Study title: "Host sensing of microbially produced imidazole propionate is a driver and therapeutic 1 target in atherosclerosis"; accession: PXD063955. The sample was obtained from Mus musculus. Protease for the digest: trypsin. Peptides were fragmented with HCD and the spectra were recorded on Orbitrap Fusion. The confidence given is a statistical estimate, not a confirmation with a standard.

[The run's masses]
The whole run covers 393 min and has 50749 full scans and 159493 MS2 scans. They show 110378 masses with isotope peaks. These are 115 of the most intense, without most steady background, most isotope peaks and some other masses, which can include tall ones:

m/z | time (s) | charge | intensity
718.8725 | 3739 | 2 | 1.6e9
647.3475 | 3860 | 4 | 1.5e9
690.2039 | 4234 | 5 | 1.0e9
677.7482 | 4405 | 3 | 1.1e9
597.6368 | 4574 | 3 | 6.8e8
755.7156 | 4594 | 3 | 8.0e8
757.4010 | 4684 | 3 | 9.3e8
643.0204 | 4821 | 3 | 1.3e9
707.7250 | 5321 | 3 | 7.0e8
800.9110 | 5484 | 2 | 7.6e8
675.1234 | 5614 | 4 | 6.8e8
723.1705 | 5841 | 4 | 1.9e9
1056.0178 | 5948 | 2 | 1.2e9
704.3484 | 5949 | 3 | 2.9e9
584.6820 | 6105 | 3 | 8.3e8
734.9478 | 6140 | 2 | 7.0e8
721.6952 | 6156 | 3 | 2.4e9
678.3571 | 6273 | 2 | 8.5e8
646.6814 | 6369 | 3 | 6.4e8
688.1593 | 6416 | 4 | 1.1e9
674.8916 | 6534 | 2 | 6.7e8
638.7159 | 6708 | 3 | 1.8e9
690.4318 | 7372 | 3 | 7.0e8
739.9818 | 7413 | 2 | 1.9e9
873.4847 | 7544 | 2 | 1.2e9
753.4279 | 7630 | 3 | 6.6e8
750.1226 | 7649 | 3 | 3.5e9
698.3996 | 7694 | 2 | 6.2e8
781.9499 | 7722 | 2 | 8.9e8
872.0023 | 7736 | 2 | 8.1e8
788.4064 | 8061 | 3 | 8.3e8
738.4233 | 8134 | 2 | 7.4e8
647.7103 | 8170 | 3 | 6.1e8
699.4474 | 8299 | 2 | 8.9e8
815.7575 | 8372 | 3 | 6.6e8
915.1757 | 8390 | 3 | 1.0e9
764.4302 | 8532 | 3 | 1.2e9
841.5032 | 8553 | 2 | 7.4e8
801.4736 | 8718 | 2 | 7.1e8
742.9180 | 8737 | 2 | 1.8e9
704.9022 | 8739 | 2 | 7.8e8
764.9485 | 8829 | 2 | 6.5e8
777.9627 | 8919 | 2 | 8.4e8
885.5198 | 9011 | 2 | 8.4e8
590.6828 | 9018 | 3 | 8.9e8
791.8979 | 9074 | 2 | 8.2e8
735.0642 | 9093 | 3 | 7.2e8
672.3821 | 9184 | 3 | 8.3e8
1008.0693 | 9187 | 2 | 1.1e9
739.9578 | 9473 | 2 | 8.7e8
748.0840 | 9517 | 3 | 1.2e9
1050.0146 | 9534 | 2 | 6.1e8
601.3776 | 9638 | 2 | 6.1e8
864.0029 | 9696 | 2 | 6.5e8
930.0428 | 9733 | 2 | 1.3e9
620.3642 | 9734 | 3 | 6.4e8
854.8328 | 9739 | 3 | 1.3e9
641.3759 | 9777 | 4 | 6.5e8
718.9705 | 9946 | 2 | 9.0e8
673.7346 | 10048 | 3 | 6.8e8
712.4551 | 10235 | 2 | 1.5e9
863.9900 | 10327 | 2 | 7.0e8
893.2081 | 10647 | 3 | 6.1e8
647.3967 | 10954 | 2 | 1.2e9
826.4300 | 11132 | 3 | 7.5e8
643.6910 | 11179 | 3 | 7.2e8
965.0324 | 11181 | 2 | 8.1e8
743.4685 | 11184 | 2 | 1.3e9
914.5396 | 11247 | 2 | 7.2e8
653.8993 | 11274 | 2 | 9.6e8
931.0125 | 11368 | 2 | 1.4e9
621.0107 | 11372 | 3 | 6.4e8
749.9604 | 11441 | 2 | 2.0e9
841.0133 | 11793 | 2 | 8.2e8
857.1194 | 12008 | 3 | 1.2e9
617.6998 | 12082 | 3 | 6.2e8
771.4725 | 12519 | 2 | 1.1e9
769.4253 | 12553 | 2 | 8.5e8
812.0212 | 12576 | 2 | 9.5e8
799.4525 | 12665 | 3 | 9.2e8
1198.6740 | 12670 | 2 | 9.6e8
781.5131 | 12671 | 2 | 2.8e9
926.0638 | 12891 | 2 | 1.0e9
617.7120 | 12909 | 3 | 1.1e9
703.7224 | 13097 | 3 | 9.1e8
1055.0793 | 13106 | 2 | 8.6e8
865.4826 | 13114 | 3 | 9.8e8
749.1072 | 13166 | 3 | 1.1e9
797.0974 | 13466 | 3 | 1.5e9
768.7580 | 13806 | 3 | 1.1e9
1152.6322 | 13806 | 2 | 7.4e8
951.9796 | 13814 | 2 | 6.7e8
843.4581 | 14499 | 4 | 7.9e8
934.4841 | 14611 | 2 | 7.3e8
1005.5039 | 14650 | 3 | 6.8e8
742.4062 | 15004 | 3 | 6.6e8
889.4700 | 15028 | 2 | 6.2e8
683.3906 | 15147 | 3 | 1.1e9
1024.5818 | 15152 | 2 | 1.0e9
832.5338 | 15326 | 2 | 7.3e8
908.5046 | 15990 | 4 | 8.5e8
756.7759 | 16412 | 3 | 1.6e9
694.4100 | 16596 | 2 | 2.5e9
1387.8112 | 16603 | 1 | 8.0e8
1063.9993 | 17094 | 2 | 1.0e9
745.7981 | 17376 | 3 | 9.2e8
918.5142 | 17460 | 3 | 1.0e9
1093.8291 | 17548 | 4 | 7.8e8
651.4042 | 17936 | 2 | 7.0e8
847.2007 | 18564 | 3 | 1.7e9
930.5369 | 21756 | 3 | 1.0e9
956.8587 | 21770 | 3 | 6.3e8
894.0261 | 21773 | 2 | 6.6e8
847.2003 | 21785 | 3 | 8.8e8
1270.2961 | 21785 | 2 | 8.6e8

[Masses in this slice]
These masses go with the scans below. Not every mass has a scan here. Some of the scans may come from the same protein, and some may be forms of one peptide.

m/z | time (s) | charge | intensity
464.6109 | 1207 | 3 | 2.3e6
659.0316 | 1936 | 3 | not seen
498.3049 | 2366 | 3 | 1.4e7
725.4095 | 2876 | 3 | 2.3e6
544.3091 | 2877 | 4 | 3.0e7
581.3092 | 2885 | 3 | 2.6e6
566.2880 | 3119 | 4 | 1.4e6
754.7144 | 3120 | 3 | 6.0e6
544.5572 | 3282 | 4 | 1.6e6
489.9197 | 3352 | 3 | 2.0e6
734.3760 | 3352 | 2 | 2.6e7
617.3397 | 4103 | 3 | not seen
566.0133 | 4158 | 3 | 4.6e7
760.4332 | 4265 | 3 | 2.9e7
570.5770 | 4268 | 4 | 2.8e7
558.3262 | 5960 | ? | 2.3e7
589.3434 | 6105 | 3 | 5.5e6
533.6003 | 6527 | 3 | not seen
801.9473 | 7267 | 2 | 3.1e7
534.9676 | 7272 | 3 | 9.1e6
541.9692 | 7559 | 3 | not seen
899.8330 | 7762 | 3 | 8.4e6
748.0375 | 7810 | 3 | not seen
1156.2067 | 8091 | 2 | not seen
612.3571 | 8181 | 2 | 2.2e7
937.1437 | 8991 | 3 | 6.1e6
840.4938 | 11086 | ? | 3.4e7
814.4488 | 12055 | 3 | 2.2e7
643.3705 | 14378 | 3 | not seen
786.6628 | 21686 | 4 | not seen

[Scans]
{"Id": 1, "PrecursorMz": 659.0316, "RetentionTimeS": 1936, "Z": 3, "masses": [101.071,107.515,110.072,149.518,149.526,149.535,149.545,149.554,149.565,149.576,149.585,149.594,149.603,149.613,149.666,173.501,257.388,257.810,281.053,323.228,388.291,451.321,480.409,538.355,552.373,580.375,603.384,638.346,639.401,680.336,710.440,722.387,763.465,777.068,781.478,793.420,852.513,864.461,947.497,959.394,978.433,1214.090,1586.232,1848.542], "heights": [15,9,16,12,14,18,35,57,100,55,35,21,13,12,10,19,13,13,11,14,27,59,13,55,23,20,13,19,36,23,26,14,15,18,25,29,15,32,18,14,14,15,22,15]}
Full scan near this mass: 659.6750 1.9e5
Interpretation: AALAHSEIATTQAASTK(+304.21) (99%)
Source protein: Plectin (Plec, Q9QXS1)
Fragment matches: y1 451.321, y2 552.373, y3 639.401, y4 710.440, y5 781.478, b7 680.336, b8 793.420, b9 864.461, y5-H2O 763.465, b10-H2O 947.497, immonium Q 101.071, immonium H 110.072

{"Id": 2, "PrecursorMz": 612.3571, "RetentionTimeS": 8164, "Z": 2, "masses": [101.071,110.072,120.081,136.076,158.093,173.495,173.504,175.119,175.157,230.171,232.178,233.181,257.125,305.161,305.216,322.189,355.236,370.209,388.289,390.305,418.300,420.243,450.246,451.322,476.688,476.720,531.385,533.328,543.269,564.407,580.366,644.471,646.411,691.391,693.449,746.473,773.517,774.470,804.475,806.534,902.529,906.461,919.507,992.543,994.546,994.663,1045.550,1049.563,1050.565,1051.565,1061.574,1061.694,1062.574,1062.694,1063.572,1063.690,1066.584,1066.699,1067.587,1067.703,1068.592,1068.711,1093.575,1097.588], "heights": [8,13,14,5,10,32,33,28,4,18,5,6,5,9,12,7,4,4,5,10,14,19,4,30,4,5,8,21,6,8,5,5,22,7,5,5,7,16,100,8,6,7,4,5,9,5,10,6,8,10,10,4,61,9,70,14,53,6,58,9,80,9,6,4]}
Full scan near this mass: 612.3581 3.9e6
Interpretation: (+304.21)-DLLQQFR (99%)
Source protein: Plectin (Plec, Q9QXS1)
Fragment matches: y1 175.119, y2 322.189, y3 450.246, y5 691.391, y6 804.475, b1 420.243, b2 533.328, b3 646.411, b4 774.470, b5 902.529, y1-NH3 158.093, y2-NH3 305.161, a4 746.473, int(LLQ) 355.236, int(LQQ) 370.209, immonium Q 101.071, immonium F 120.081, tag ion 305.216

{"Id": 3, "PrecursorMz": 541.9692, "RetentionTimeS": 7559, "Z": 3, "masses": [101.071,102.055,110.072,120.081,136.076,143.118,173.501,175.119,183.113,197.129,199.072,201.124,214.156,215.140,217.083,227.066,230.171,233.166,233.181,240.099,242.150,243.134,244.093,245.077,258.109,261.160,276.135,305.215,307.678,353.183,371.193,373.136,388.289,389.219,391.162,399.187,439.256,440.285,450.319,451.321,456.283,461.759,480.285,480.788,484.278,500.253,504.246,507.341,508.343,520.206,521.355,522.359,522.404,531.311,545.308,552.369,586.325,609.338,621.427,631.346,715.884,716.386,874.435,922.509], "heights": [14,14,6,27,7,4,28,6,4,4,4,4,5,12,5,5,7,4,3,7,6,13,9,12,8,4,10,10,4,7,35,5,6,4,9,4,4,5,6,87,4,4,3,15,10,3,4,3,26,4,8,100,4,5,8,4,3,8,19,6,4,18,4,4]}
Interpretation: LEQLFQDEVAK(+304.21) (99%)
Source protein: Plectin (Plec, Q9QXS1)
Fragment matches: y1 451.321, y2 522.359, y3 621.427, b2 243.134, b3 371.193, b4 484.278, b5 631.346, b7 874.435, b3-H2O 353.183, a2 215.140, a4 456.283, int(QL-CO) 214.156, int(DE-CO) 217.083, int(DE-H2O) 227.066, int(LF-CO) 233.166, int(EQ-H2O) 240.099, int(QL) 242.150, int(QD) 244.093, int(DE) 245.077, int(EQ) 258.109, int(LF) 261.160, int(FQ) 276.135, int(QDE) 373.136, int(QLF) 389.219, int(FQD) 391.162, int(LFQD) 504.246, int(FQDE) 520.206, immonium Q 101.071, immonium E 102.055, immonium F 120.081, tag ion 305.215

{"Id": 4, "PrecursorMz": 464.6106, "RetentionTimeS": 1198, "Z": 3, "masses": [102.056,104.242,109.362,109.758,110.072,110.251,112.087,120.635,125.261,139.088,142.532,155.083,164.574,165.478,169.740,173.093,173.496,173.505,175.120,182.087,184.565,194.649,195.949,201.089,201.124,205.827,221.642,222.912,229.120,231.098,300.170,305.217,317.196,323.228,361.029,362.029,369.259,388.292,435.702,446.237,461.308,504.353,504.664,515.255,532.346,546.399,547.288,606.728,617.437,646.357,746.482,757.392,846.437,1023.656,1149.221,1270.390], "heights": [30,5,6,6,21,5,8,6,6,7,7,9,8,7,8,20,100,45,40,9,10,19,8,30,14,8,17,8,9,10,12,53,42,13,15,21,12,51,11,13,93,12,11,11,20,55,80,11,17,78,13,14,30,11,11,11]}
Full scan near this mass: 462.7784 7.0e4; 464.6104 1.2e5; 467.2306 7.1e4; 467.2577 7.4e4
Interpretation: LK(+304.21)AEVTEAAR (99%)
Source protein: Plectin (Plec, Q9QXS1)
Fragment matches: y1 175.120, y3 317.196, y4 446.237, y5 547.288, y6 646.357, y8 846.437, b2 546.399, b3 617.437, b4 746.482, y3-NH3 300.170, y7-H2O 757.392, immonium E 102.056, immonium R-NH3 112.087, tag ion 305.217

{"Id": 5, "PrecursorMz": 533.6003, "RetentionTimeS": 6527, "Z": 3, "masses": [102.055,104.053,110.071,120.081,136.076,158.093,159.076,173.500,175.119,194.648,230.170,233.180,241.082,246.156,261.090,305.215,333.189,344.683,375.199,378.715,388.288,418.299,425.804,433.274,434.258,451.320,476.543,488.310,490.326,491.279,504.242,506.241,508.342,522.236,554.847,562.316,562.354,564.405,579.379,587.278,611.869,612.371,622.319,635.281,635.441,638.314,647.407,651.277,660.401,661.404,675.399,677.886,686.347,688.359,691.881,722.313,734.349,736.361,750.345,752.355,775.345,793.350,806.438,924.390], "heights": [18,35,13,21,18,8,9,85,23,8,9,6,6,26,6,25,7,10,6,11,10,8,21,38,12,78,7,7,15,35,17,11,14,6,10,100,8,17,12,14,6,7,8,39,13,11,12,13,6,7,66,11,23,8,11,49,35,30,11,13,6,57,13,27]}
Interpretation: (+304.21)-QELMASMEEAR (99%)
Source protein: Plectin (Plec, Q9QXS1)
Fragment matches: y1 175.119, y2 246.156, y3 375.199, y4 504.242, y5 635.281, y6 722.313, y7 793.350, y8 924.390, b1 433.274, b2 562.316, b3 675.399, b4 806.438, y1-NH3 158.093, y7-H2O 775.345, a3 647.407, int(AS) 159.076, int(ME) 261.090, immonium E 102.055, immonium M 104.053, tag ion 305.215

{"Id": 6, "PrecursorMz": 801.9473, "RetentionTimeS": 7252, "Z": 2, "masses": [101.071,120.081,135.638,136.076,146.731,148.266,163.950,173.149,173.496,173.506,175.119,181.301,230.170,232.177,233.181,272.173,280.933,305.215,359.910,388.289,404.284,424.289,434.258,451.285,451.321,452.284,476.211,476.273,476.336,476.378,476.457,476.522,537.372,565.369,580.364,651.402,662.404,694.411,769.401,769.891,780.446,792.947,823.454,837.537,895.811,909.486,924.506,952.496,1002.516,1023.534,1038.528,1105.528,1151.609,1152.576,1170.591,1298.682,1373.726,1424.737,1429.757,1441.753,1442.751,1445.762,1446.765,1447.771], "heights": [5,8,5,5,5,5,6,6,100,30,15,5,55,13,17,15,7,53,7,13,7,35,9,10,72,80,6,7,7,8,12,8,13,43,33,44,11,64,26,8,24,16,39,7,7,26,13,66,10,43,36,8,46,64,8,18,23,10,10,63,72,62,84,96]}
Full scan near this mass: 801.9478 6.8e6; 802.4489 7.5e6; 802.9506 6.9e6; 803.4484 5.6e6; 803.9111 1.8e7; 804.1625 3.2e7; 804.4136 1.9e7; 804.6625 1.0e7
Interpretation: (+304.21)-FLEEEAEK(+304.21) (99%)
Source protein: Plectin (Plec, Q9QXS1)
Fragment matches: y1 451.321, y2 580.364, y3 651.402, y4 780.446, y5 909.486, y6 1038.528, y7 1151.609, b1 452.284, b2 565.369, b3 694.411, b4 823.454, b5 952.496, b6 1023.534, b7 1152.576, a1 424.289, a2 537.372, a5 924.506, p-H2O 2+ 792.947, immonium F 120.081, tag ion 305.215

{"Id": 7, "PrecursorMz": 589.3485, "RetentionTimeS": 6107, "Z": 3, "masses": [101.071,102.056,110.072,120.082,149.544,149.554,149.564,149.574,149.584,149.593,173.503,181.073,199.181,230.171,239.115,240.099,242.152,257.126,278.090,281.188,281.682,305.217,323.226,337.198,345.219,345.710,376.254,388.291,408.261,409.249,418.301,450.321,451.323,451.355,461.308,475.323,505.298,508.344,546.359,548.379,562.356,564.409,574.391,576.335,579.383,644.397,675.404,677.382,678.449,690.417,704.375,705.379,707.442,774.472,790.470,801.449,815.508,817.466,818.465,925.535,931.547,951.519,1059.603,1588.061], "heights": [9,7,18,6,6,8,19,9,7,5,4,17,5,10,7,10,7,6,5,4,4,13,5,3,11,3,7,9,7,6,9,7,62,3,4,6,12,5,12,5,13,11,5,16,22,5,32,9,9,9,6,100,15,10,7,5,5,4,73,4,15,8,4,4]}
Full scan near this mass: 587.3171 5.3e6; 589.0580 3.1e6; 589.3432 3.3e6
Interpretation: (+304.21)-AEAELLQQQK(+304.21) (99%)
Source protein: Plectin (Plec, Q9QXS1)
Fragment matches: y1 451.323, y2 579.383, y3 707.442, b1 376.254, b2 505.298, b3 576.335, b4 705.379, b5 818.465, b6 931.547, b7 1059.603, y2-NH3 562.356, y2-NH3 2+ 281.682, y3-NH3 690.417, y3-NH3 2+ 345.710, a4 677.382, a5 790.470, int(LQ) 242.152, int(QQ) 257.126, immonium Q 101.071, immonium E 102.056, tag ion 305.217

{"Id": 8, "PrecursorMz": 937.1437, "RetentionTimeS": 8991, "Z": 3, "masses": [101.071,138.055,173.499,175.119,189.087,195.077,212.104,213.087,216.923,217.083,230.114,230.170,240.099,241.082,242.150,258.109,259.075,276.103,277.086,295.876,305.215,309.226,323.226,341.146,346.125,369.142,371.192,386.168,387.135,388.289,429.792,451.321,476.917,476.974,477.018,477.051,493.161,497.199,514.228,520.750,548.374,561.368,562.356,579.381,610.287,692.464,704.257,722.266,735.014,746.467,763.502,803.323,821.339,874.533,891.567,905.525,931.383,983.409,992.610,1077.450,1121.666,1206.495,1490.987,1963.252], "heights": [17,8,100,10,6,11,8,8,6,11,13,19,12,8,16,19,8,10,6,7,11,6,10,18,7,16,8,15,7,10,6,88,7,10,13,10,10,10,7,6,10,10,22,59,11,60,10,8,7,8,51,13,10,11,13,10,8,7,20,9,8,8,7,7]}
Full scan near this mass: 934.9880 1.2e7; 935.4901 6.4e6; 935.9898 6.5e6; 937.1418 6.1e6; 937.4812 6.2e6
Interpretation: SEEM(+15.99)QTVQQEQILQETQALQK(+304.21) (99%)
Source protein: Plectin (Plec, Q9QXS1)
Fragment matches: y1 451.321, y2 579.381, y3 692.464, y4 763.502, y5 891.567, y6 992.610, b2 217.083, b3 346.125, b4 493.161, b6 722.266, b7 821.339, b9 1077.450, b10 1206.495, y2-H2O 561.368, y2-NH3 562.356, y5-NH3 874.533, b6-H2O 704.257, b7-H2O 803.323, b8-H2O 931.383, a2 189.087, int(QT-H2O) 212.104, int(QT) 230.114, int(QE-H2O) 240.099, int(QI) 242.150, int(QE) 258.109, int(EM(+15.99)-H2O) 259.075, int(M(+15.99)Q) 276.103, int(EM(+15.99)) 277.086, int(EQI) 371.192, int(QQE) 386.168, int(QQEQ) 514.228, immonium Q 101.071, tag ion 305.215

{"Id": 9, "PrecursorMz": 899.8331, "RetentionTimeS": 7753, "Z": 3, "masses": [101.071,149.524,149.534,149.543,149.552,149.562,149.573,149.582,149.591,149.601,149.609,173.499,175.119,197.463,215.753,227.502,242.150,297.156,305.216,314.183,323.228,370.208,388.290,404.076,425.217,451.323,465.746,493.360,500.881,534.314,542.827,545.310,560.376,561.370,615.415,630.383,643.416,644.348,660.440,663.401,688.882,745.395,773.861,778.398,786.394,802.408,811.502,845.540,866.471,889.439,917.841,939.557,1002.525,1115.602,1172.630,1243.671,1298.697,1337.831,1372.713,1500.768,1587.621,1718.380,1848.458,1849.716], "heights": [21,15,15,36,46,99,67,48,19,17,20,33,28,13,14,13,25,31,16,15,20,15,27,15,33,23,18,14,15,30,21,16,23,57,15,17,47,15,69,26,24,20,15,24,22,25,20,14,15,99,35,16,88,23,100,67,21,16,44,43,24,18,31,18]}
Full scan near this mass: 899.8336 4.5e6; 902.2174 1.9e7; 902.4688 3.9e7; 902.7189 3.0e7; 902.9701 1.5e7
Interpretation: QK(+304.21)VPAQQLQEAGILSQEELQR (99%)
Source protein: Plectin (Plec, Q9QXS1)
Fragment matches: y1 175.119, y4 545.310, y6 802.408, y7 889.439, y8 1002.525, y9 1115.602, y10 1172.630, y11 1243.671, y12 1372.713, y13 1500.768, b2 561.370, b3 660.440, b7 2+ 542.827, b9 2+ 663.401, b3-NH3 643.416, b5-NH3 811.502, b6-NH3 939.557, b7-NH3 2+ 534.314, a1 101.071, int(QL) 242.150, int(PAQ) 297.156, int(QQL) 370.208, int(PAQQ) 425.217, tag ion 305.216

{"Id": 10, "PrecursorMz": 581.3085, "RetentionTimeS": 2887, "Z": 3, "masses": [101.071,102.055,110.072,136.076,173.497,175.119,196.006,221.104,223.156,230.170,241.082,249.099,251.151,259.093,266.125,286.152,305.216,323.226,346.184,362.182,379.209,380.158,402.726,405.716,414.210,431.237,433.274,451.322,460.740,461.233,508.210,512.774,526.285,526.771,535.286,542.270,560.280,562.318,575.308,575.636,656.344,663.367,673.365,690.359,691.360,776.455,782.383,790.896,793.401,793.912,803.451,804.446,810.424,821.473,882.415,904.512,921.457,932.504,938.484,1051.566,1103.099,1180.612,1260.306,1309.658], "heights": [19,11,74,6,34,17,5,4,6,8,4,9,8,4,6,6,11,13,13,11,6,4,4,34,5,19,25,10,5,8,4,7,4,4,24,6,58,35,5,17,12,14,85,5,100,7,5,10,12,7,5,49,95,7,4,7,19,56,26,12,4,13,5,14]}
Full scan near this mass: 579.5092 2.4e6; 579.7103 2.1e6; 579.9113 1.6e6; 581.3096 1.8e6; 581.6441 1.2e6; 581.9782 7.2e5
Interpretation: (+304.21)-QEELQHLEQQR (99%)
Source protein: Plectin (Plec, Q9QXS1)
Fragment matches: y1 175.119, y3 431.237, y4 560.280, y5 673.365, y6 810.424, y6 2+ 405.716, y7 938.484, y8 1051.566, y8 2+ 526.285, y9 1180.612, y10 1309.658, b1 433.274, b2 562.318, b3 691.360, b4 804.446, b5 932.504, b6 2+ 535.286, b8 2+ 656.344, y2-NH3 286.152, y3-NH3 414.210, y4-H2O 542.270, y6-NH3 793.401, y7-NH3 921.457, y7-H2O 2+ 460.740, y7-NH3 2+ 461.233, b6-NH3 2+ 526.771, a3 663.367, a4 776.455, a5 904.512, p-H2O 3+ 575.308, p-NH3 3+ 575.636, int(HL-CO) 223.156, int(EE-H2O) 241.082, int(HL) 251.151, int(EE) 259.093, int(QH) 266.125, int(LQH) 379.209, immonium Q 101.071, immonium E 102.055, immonium H 110.072, tag ion 305.216

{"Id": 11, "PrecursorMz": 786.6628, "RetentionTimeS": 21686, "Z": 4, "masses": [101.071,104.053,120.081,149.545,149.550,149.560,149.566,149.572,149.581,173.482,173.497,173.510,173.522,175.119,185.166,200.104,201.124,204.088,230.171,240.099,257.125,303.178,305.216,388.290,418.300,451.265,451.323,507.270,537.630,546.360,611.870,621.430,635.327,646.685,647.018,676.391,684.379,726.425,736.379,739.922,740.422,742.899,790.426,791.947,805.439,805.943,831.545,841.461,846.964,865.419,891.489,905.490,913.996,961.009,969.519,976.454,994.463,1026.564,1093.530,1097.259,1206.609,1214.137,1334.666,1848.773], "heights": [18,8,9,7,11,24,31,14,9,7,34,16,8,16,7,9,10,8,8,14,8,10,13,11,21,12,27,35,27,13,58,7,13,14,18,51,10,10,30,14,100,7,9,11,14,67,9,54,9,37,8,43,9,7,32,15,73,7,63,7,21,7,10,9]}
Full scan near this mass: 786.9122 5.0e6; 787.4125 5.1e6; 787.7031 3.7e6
Interpretation: (+304.21)-LQEDK(+304.21)EQMAQQLVEETQGFQR (99%)
Source protein: Plectin (Plec, Q9QXS1)
Fragment matches: y1 175.119, y2 303.178, y4 507.270, y5 635.327, y6 736.379, y7 865.419, y8 994.463, y9 1093.530, y10 1206.609, y11 1334.666, b1 418.300, b2 546.360, b4 790.426, b5 2+ 611.870, b6 2+ 676.391, b7 2+ 740.422, b8 2+ 805.943, b9 2+ 841.461, b10 2+ 905.490, b11 2+ 969.519, y8-H2O 976.454, b11-NH3 2+ 961.009, int(AQ) 200.104, int(QQ) 257.125, int(QEDK(+304.21)) 805.439, immonium Q 101.071, immonium M 104.053, immonium F 120.081, tag ion 305.216

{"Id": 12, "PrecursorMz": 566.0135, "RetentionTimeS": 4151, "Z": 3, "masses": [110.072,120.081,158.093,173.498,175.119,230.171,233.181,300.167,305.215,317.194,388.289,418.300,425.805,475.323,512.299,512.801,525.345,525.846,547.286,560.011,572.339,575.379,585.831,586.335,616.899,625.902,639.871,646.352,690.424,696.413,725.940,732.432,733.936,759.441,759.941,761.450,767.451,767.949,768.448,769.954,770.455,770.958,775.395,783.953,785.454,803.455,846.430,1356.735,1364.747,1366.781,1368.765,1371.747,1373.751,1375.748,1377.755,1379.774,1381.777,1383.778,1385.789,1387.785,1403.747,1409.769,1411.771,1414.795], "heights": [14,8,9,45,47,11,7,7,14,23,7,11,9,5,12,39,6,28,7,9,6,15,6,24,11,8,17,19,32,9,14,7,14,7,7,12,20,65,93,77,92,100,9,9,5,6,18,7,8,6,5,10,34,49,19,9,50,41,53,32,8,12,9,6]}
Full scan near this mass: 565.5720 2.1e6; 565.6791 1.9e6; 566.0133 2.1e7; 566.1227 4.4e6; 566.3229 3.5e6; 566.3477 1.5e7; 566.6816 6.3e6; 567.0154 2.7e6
Compared with scan 4, this peptide measures about 304.21 Da heavier. Recurring here: that scan's y1, y3, y5, y6 and y8.
Interpretation: (+304.21)-LK(+304.21)AEVTEAAR (99%)
Source protein: Plectin (Plec, Q9QXS1)
Fragment matches: y1 175.119, y3 317.194, y5 547.286, y6 646.352, y7 775.395, y8 846.430, y9 2+ 639.871, b1 418.300, b2 2+ 425.805, b4 2+ 525.846, b5 2+ 575.379, b6 2+ 625.902, b7 2+ 690.424, b8 2+ 725.940, y1-NH3 158.093, y3-NH3 300.167, b6-H2O 2+ 616.899, p-H2O 3+ 560.011, tag ion 305.215

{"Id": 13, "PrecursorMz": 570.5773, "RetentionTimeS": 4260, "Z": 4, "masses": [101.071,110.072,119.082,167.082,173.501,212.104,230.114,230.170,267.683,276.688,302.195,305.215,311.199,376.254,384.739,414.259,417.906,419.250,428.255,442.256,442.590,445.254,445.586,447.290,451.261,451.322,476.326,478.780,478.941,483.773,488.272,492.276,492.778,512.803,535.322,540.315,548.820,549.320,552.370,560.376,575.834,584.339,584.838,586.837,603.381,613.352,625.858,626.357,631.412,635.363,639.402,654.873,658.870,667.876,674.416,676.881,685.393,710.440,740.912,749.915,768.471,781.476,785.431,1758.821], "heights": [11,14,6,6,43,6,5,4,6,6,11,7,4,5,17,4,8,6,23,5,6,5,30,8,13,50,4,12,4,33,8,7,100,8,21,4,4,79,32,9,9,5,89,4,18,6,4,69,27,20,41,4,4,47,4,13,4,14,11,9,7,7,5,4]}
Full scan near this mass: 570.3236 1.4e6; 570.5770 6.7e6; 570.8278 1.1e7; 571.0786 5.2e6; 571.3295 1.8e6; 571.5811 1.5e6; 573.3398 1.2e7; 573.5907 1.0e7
Relative to scan 1, the neutral mass is about 304.21 Da heavier. Shared peaks include that scan's y1, y2, y3, y4 and y5.
Interpretation: (+304.21)-AALAHSEIATTQAASTK(+304.21) (99%)
Source protein: Plectin (Plec, Q9QXS1)
Fragment matches: y1 451.322, y2 552.370, y2 2+ 276.688, y3 639.402, y4 710.440, y5 781.476, b1 376.254, b2 447.290, b3 560.376, b4 631.412, b5 768.471, b5 2+ 384.739, b6 2+ 428.255, b7 2+ 492.778, b8 2+ 549.320, b9 2+ 584.838, b10 2+ 635.363, b12 2+ 749.915, b13 2+ 785.431, y2-H2O 2+ 267.683, y3-H2O 2+ 311.199, b6-H2O 2+ 419.250, b7-H2O 2+ 483.773, b8-H2O 2+ 540.315, b9-H2O 2+ 575.834, b10-H2O 2+ 626.357, b11-H2O 2+ 676.881, b12-H2O 2+ 740.912, int(TQ-H2O) 212.104, int(TQ) 230.114, immonium Q 101.071, immonium H 110.072, tag ion 305.215

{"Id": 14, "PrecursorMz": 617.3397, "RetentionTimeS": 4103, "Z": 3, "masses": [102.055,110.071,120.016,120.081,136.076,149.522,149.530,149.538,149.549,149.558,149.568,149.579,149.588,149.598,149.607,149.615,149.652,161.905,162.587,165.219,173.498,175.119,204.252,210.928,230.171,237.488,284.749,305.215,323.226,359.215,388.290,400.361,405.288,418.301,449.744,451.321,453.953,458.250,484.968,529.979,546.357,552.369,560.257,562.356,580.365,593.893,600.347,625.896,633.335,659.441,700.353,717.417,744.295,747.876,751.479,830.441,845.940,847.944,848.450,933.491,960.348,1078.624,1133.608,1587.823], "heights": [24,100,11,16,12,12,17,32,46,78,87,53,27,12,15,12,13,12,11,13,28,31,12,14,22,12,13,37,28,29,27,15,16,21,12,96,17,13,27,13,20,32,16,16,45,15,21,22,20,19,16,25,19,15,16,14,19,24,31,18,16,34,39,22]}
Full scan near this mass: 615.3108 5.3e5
Interpretation: (+304.21)-LQLEETDHQ(+0.98)K(+304.21) (99%)
Source protein: Plectin (Plec, Q9QXS1)
Fragment matches: y1 451.321, y2 580.365, y3 717.417, y3 2+ 359.215, y5 933.491, b1 418.301, b2 546.357, b3 659.441, b7 1133.608, b9 2+ 700.353, y2-H2O 562.356, y5-H2O 2+ 458.250, immonium E 102.055, immonium H 110.071, tag ion 305.215

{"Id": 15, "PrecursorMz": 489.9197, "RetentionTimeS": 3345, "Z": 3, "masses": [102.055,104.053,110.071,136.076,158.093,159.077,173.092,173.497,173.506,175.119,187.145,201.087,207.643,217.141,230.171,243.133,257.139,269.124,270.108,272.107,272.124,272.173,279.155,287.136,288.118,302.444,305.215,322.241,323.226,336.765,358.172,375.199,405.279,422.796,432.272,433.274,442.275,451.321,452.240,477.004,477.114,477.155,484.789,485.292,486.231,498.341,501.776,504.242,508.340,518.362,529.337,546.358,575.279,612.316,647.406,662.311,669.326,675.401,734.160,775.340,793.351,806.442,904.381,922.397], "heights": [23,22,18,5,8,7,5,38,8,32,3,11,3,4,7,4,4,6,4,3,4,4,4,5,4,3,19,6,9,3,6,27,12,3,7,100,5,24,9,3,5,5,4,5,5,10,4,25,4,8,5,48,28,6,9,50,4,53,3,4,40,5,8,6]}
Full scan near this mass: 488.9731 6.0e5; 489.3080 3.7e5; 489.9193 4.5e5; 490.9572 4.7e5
Interpretation: (+304.21)-QLEMSAEAER (99%)
Source protein: Plectin (Plec, Q9QXS1)
Fragment matches: y1 175.119, y3 375.199, y4 504.242, y5 575.279, y6 662.311, y7 793.351, y8 922.397, b1 433.274, b2 546.358, b3 675.401, b4 806.442, y1-NH3 158.093, y2-NH3 287.136, y3-NH3 358.172, y4-H2O 486.231, y7-H2O 775.340, y8-H2O 904.381, b2-NH3 529.337, a1 405.279, a2 518.362, a3 647.406, int(SA) 159.077, int(AE-CO) 173.092, int(AE) 201.087, int(LE) 243.133, int(SAE-H2O) 270.108, int(AEA) 272.124, int(SAE) 288.118, immonium E 102.055, immonium M 104.053, tag ion 305.215

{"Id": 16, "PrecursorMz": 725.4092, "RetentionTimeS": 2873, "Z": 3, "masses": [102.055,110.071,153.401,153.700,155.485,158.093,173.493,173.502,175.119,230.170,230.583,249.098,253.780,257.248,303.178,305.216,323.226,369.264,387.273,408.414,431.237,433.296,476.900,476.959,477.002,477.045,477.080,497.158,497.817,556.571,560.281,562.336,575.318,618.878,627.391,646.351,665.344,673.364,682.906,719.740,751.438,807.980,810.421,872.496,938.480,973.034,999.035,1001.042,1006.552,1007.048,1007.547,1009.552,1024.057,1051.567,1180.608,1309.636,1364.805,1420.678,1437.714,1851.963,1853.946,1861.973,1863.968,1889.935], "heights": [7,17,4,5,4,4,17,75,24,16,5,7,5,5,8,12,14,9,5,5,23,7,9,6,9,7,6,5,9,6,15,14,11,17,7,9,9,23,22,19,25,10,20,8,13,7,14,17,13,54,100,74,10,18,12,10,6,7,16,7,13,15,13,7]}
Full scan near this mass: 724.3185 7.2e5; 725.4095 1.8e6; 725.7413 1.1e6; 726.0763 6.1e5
Relative to scan 10, this peptide measures about 432.30 Da heavier. The peaks in common include scan 10's y3, y4, y5, y6, y7, y8, y9 and y10. Moved by the same mass, divided by the ion's charge: that scan's b5 to 1364.805 (b6 here), b6 2+ to 751.438 (b7 2+ here), b8 2+ to 872.496 (b9 2+ here).
Interpretation: (+304.21)-K(+304.21)QEELQHLEQQR (99%)
Source protein: Plectin (Plec, Q9QXS1)
Fragment matches: y1 175.119, y2 303.178, y3 431.237, y4 560.281, y5 673.364, y6 810.421, y7 938.480, y8 1051.567, y9 1180.608, y10 1309.636, y11 1437.714, b1 2+ 369.264, b2 2+ 433.296, b3 2+ 497.817, b4 2+ 562.336, b5 2+ 618.878, b6 1364.805, b6 2+ 682.906, b7 2+ 751.438, b8 2+ 807.980, b9 2+ 872.496, y1-NH3 158.093, y11-NH3 1420.678, p-NH3 3+ 719.740, immonium E 102.055, immonium H 110.071, tag ion 305.216

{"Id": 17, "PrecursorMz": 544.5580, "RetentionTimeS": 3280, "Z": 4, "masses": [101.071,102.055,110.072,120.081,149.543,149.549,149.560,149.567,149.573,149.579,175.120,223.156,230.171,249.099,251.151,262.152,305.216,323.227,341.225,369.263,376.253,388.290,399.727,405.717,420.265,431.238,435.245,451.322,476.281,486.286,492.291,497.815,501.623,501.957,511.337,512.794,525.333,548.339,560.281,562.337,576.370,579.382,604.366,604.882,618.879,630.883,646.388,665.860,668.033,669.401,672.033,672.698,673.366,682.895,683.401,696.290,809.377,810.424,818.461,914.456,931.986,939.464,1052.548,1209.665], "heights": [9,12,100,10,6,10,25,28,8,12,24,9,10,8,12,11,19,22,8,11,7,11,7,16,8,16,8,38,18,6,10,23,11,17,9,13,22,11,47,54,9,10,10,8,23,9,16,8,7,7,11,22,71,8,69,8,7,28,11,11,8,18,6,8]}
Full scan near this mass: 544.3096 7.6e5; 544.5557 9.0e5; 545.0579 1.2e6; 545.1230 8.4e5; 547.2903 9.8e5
Relative to scan 16, the neutral mass is about 1.00 Da heavier. Recurring here: scan 16's b3 2+, b4 2+, b5 2+, y1, y3, y4, y5 and y6. Moved by the same mass, divided by the ion's charge: scan 16's b6 2+ to 683.401, y7 to 939.464, y8 to 1052.548.
Interpretation: (+304.21)-K(+304.21)QEELQ(+0.98)HLEQQR (99%)
Source protein: Plectin (Plec, Q9QXS1)
Fragment matches: y1 175.120, y3 431.238, y4 560.281, y5 673.366, y6 810.424, y6 2+ 405.717, y7 939.464, y8 1052.548, b1 2+ 369.263, b3 2+ 497.815, b4 2+ 562.337, b5 2+ 618.879, b6 2+ 683.401, b7 3+ 501.623, int(HL-CO) 223.156, int(HL) 251.151, immonium Q 101.071, immonium E 102.055, immonium H 110.072, tag ion 305.216, b7 3+ isotope 501.957

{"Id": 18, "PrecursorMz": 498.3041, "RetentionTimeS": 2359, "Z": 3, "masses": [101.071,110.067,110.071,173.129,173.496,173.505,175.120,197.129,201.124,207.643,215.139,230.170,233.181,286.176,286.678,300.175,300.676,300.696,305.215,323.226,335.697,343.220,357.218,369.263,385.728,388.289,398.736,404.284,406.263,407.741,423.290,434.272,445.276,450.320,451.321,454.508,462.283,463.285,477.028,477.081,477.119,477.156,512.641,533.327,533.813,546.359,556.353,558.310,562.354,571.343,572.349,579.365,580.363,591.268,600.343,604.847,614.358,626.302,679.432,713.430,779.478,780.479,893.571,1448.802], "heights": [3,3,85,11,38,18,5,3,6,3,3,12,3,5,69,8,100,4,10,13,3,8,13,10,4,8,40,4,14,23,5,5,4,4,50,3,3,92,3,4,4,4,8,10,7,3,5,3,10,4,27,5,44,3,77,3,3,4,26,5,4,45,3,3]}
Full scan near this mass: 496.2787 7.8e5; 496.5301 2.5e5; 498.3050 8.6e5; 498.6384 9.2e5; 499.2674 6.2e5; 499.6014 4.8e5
Interpretation: (+304.21)-TGHITVEK(+304.21) (99%)
Source protein: Plectin (Plec, Q9QXS1)
Fragment matches: y1 451.321, y2 580.363, y3 679.432, y4 780.479, y5 893.571, b1 406.263, b2 463.285, b3 600.343, b3 2+ 300.676, b4 713.430, b4 2+ 357.218, b5 2+ 407.741, y2-H2O 562.354, b2-H2O 445.276, b5-H2O 2+ 398.736, a3 572.349, int(TV-CO) 173.129, int(IT-H2O) 197.129, int(TV) 201.124, int(IT) 215.139, immonium H 110.071, tag ion 305.215

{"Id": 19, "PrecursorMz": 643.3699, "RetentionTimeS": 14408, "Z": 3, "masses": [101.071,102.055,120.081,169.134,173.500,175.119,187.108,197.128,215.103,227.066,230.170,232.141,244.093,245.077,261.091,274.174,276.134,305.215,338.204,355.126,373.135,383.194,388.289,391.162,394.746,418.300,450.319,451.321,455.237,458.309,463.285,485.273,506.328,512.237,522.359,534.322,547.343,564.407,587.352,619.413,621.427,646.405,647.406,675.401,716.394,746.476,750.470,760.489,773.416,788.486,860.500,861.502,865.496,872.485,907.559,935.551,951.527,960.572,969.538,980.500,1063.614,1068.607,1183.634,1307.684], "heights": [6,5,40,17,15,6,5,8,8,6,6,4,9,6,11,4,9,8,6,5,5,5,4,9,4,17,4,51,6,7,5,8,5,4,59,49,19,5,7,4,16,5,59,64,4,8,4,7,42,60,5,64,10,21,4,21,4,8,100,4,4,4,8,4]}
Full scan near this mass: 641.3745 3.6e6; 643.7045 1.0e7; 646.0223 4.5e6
Relative to scan 3, this peptide measures about 304.20 Da heavier. Shared peaks include that scan's y1, y2 and y3. Moved by the same mass: scan 3's b2 to 547.343, b3 to 675.401, b4 to 788.486, b5 to 935.551.
Interpretation: (+304.21)-LEQLFQDEVAK(+304.21) (99%)
Source protein: Plectin (Plec, Q9QXS1)
Fragment matches: y1 451.321, y2 522.359, y3 621.427, y4 750.470, y5 865.496, b1 418.300, b2 547.343, b3 675.401, b4 788.486, b5 935.551, b6 1063.614, b8 1307.684, a3 647.406, a4 760.489, a5 907.559, int(DE-H2O) 227.066, int(QD) 244.093, int(DE) 245.077, int(FQ) 276.134, int(QDE-H2O) 355.126, int(QDE) 373.135, int(FQD) 391.162, immonium Q 101.071, immonium E 102.055, immonium F 120.081, tag ion 305.215

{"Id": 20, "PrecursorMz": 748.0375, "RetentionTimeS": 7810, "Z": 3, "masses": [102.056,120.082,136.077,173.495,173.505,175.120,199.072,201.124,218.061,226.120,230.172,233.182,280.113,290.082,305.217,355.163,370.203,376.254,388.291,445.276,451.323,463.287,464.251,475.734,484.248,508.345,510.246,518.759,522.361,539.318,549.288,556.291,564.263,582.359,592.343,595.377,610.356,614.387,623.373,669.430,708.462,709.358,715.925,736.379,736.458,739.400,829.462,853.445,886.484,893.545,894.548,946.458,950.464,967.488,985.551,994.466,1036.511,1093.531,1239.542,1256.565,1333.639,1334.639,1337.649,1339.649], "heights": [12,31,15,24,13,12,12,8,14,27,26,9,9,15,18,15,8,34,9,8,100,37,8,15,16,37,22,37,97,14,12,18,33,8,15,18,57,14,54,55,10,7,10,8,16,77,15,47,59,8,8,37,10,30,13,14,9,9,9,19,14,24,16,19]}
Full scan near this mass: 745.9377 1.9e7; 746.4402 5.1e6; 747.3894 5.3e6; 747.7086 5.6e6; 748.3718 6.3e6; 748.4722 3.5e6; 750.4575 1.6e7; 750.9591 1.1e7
Interpretation: (+304.21)-ASFENNC(+57.02)EVGC(+57.02)FAK(+304.21) selected as M+1 (90%)
Source protein: Eukaryotic translation initiation factor 6 (Eif6, O55135)
Fragment matches: y1 451.323, y2 522.361, y3 669.430, y4 829.462, y5 886.484, y6 985.551, b1 376.254, b2 463.287, b3 610.356, b4 739.400, b5 853.445, b6 967.488, b8 1256.565, y7-NH3 2+ 549.288, b2-H2O 445.276, b3-H2O 592.343, b6-NH3 950.464, b8-NH3 1239.542, a3 582.359, int(GC(+57.02)) 218.061, int(C(+57.02)E) 290.082, immonium E 102.056, immonium F 120.082, tag ion 305.217

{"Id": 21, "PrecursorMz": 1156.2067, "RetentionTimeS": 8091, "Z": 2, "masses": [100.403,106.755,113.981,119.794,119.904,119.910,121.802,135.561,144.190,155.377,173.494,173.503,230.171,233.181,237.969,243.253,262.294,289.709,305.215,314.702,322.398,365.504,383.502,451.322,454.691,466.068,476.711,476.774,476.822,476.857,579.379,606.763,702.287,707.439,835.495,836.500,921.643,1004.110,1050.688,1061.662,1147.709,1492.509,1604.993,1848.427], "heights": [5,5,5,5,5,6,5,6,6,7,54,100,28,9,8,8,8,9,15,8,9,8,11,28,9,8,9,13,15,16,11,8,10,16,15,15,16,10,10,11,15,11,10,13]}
Compared with scan 7, this peptide measures about 545.38 Da heavier. Recurring here: that scan's y1, y2 and y3. Moved by the same mass: scan 7's b1 to 921.643 (b3 here), b2 to 1050.688 (b4 here), b7 to 1604.993 (b9 here).
Interpretation: (+304.21)-LK(+304.21)AEAELLQQQK(+304.21) (99%)
Source protein: Plectin (Plec, Q9QXS1)
Fragment matches: y1 451.322, y2 579.379, y3 707.439, y4 835.495, y6 1061.662, b3 921.643, b4 1050.688, b9 1604.993, p-NH3 2+ 1147.709, tag ion 305.215, y4 isotope 836.500

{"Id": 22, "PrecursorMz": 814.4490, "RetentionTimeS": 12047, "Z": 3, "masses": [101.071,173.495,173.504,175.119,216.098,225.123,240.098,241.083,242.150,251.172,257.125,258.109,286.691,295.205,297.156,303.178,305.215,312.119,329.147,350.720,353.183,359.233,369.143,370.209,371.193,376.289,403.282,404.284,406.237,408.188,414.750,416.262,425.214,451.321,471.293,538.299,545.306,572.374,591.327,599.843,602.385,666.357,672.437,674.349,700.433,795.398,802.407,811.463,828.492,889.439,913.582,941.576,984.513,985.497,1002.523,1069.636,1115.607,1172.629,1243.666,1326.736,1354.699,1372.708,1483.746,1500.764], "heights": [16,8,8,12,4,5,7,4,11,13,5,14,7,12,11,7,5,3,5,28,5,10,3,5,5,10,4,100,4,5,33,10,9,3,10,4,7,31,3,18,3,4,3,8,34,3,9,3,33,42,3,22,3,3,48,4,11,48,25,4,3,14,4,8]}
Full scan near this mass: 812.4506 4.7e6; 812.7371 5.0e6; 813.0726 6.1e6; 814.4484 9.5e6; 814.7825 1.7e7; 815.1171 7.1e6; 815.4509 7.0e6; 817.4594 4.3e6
Compared with scan 9, this peptide measures about 256.15 Da lighter. Recurring here: scan 9's y6, y7, y8, y9, y10, y11, y12 and y13. Moved by the same mass: scan 9's b3 to 404.284 (b1 here).
Interpretation: (+304.21)-VPAQQLQEAGILSQEELQR (99%)
Source protein: Plectin (Plec, Q9QXS1)
Fragment matches: y1 175.119, y2 303.178, y3 416.262, y4 545.306, y5 674.349, y6 802.407, y7 889.439, y8 1002.523, y9 1115.607, y10 1172.629, y11 1243.666, y12 1372.708, y13 1500.764, b1 404.284, b3 572.374, b4 700.433, b5 828.492, b6 941.576, b7 1069.636, b10 1326.736, y8-H2O 984.513, y8-NH3 985.497, y12-H2O 1354.699, y13-NH3 1483.746, b5-NH3 811.463, a1 376.289, a4 672.437, a6 913.582, int(SQ) 216.098, int(QE-H2O) 240.098, int(QL) 242.150, int(QQ) 257.125, int(QE) 258.109, int(PAQ) 297.156, int(QEA) 329.147, int(LQE-H2O) 353.183, int(QQL) 370.209, int(LQE) 371.193, int(PAQQ) 425.214, int(PAQQL) 538.299, int(PAQQLQ) 666.357, immonium Q 101.071, tag ion 305.215

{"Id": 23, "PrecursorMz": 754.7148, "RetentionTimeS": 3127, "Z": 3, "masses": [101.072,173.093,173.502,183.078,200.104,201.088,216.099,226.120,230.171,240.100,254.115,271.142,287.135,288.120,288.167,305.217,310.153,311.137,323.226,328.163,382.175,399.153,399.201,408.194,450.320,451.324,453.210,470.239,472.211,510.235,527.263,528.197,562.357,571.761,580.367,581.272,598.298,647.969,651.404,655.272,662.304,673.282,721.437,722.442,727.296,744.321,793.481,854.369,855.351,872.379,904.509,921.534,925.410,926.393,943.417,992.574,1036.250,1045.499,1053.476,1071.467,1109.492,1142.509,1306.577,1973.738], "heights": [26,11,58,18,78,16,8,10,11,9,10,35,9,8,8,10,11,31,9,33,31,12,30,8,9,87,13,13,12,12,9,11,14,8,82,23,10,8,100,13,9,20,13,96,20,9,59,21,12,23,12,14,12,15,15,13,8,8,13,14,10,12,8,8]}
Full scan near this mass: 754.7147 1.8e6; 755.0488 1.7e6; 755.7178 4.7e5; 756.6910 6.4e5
Interpretation: QSAEEQAQAQAQAQAAAEK(+304.21) (99%)
Source protein: Plectin (Plec, Q9QXS1)
Fragment matches: y1 451.324, y2 580.367, y3 651.404, y4 722.442, y5 793.481, y6 921.534, y7 992.574, b2 216.099, b3 287.135, b6 673.282, b7 744.321, b8 872.379, b9 943.417, b10 1071.467, b11 1142.509, y2-H2O 562.357, y6-NH3 904.509, b4-NH3 399.153, b5-NH3 528.197, b6-H2O 655.272, b7-NH3 727.296, b8-H2O 854.369, b8-NH3 855.351, b9-H2O 925.410, b9-NH3 926.393, a1 101.072, int(AE-CO) 173.093, int(AE-H2O) 183.078, int(QA) 200.104, int(AE) 201.088, int(AQA) 271.142, int(SAE) 288.120, int(QAQ) 328.163, int(QAQA) 399.201, tag ion 305.217

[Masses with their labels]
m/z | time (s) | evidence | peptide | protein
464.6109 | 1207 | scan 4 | LK(+304.21)AEVTEAAR | Plec
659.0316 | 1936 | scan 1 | AALAHSEIATTQAASTK(+304.21) | Plec
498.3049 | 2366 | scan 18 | (+304.21)-TGHITVEK(+304.21) | Plec
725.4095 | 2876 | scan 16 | (+304.21)-K(+304.21)QEELQHLEQQR | Plec
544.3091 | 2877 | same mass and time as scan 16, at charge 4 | (+304.21)-K(+304.21)QEELQHLEQQR | Plec
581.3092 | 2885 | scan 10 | (+304.21)-QEELQHLEQQR | Plec
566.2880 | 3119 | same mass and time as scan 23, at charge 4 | QSAEEQAQAQAQAQAAAEK(+304.21) | Plec
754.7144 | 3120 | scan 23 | QSAEEQAQAQAQAQAAAEK(+304.21) | Plec
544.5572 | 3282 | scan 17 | (+304.21)-K(+304.21)QEELQ(+0.98)HLEQQR | Plec
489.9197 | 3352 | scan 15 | (+304.21)-QLEMSAEAER | Plec
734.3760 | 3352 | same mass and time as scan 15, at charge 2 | (+304.21)-QLEMSAEAER | Plec
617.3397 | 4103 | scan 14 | (+304.21)-LQLEETDHQ(+0.98)K(+304.21) | Plec
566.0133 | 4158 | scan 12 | (+304.21)-LK(+304.21)AEVTEAAR | Plec
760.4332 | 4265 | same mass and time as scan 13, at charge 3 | (+304.21)-AALAHSEIATTQAASTK(+304.21) | Plec
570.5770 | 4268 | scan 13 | (+304.21)-AALAHSEIATTQAASTK(+304.21) | Plec
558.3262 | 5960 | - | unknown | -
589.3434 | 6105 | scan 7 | (+304.21)-AEAELLQQQK(+304.21) | Plec
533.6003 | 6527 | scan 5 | (+304.21)-QELMASMEEAR | Plec
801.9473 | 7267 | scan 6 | (+304.21)-FLEEEAEK(+304.21) | Plec
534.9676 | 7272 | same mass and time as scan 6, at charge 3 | (+304.21)-FLEEEAEK(+304.21) | Plec
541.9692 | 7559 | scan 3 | LEQLFQDEVAK(+304.21) | Plec
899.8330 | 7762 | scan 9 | QK(+304.21)VPAQQLQEAGILSQEELQR | Plec
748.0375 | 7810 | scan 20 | (+304.21)-ASFENNC(+57.02)EVGC(+57.02)FAK(+304.21) selected as M+1 | Eif6
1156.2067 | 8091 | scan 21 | (+304.21)-LK(+304.21)AEAELLQQQK(+304.21) | Plec
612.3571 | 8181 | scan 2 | (+304.21)-DLLQQFR | Plec
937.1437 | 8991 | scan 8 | SEEM(+15.99)QTVQQEQILQETQALQK(+304.21) | Plec
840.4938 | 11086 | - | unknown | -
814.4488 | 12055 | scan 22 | (+304.21)-VPAQQLQEAGILSQEELQR | Plec
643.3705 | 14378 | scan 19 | (+304.21)-LEQLFQDEVAK(+304.21) | Plec
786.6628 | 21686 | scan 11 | (+304.21)-LQEDK(+304.21)EQMAQQLVEETQGFQR | Plec

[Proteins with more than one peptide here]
- Scans 1, 2, 3, 4, 5, 6, 7, 8, 9, 10, 11, 12, 13, 14, 15, 16, 17, 18, 19, 21, 22 and 23: 18 peptides of Plectin (Plec, Q9QXS1). These scans cover residues 2264-2282, 2338-2347, 2357-2366, 2410-2417, 2470-2481, 2491-2511, 2520-2529, 2618-2638, 2661-2671, 2691-2701, 2714-2725, 2752-2768, 2795-2815 and 3084-3098 of its 4691 residues.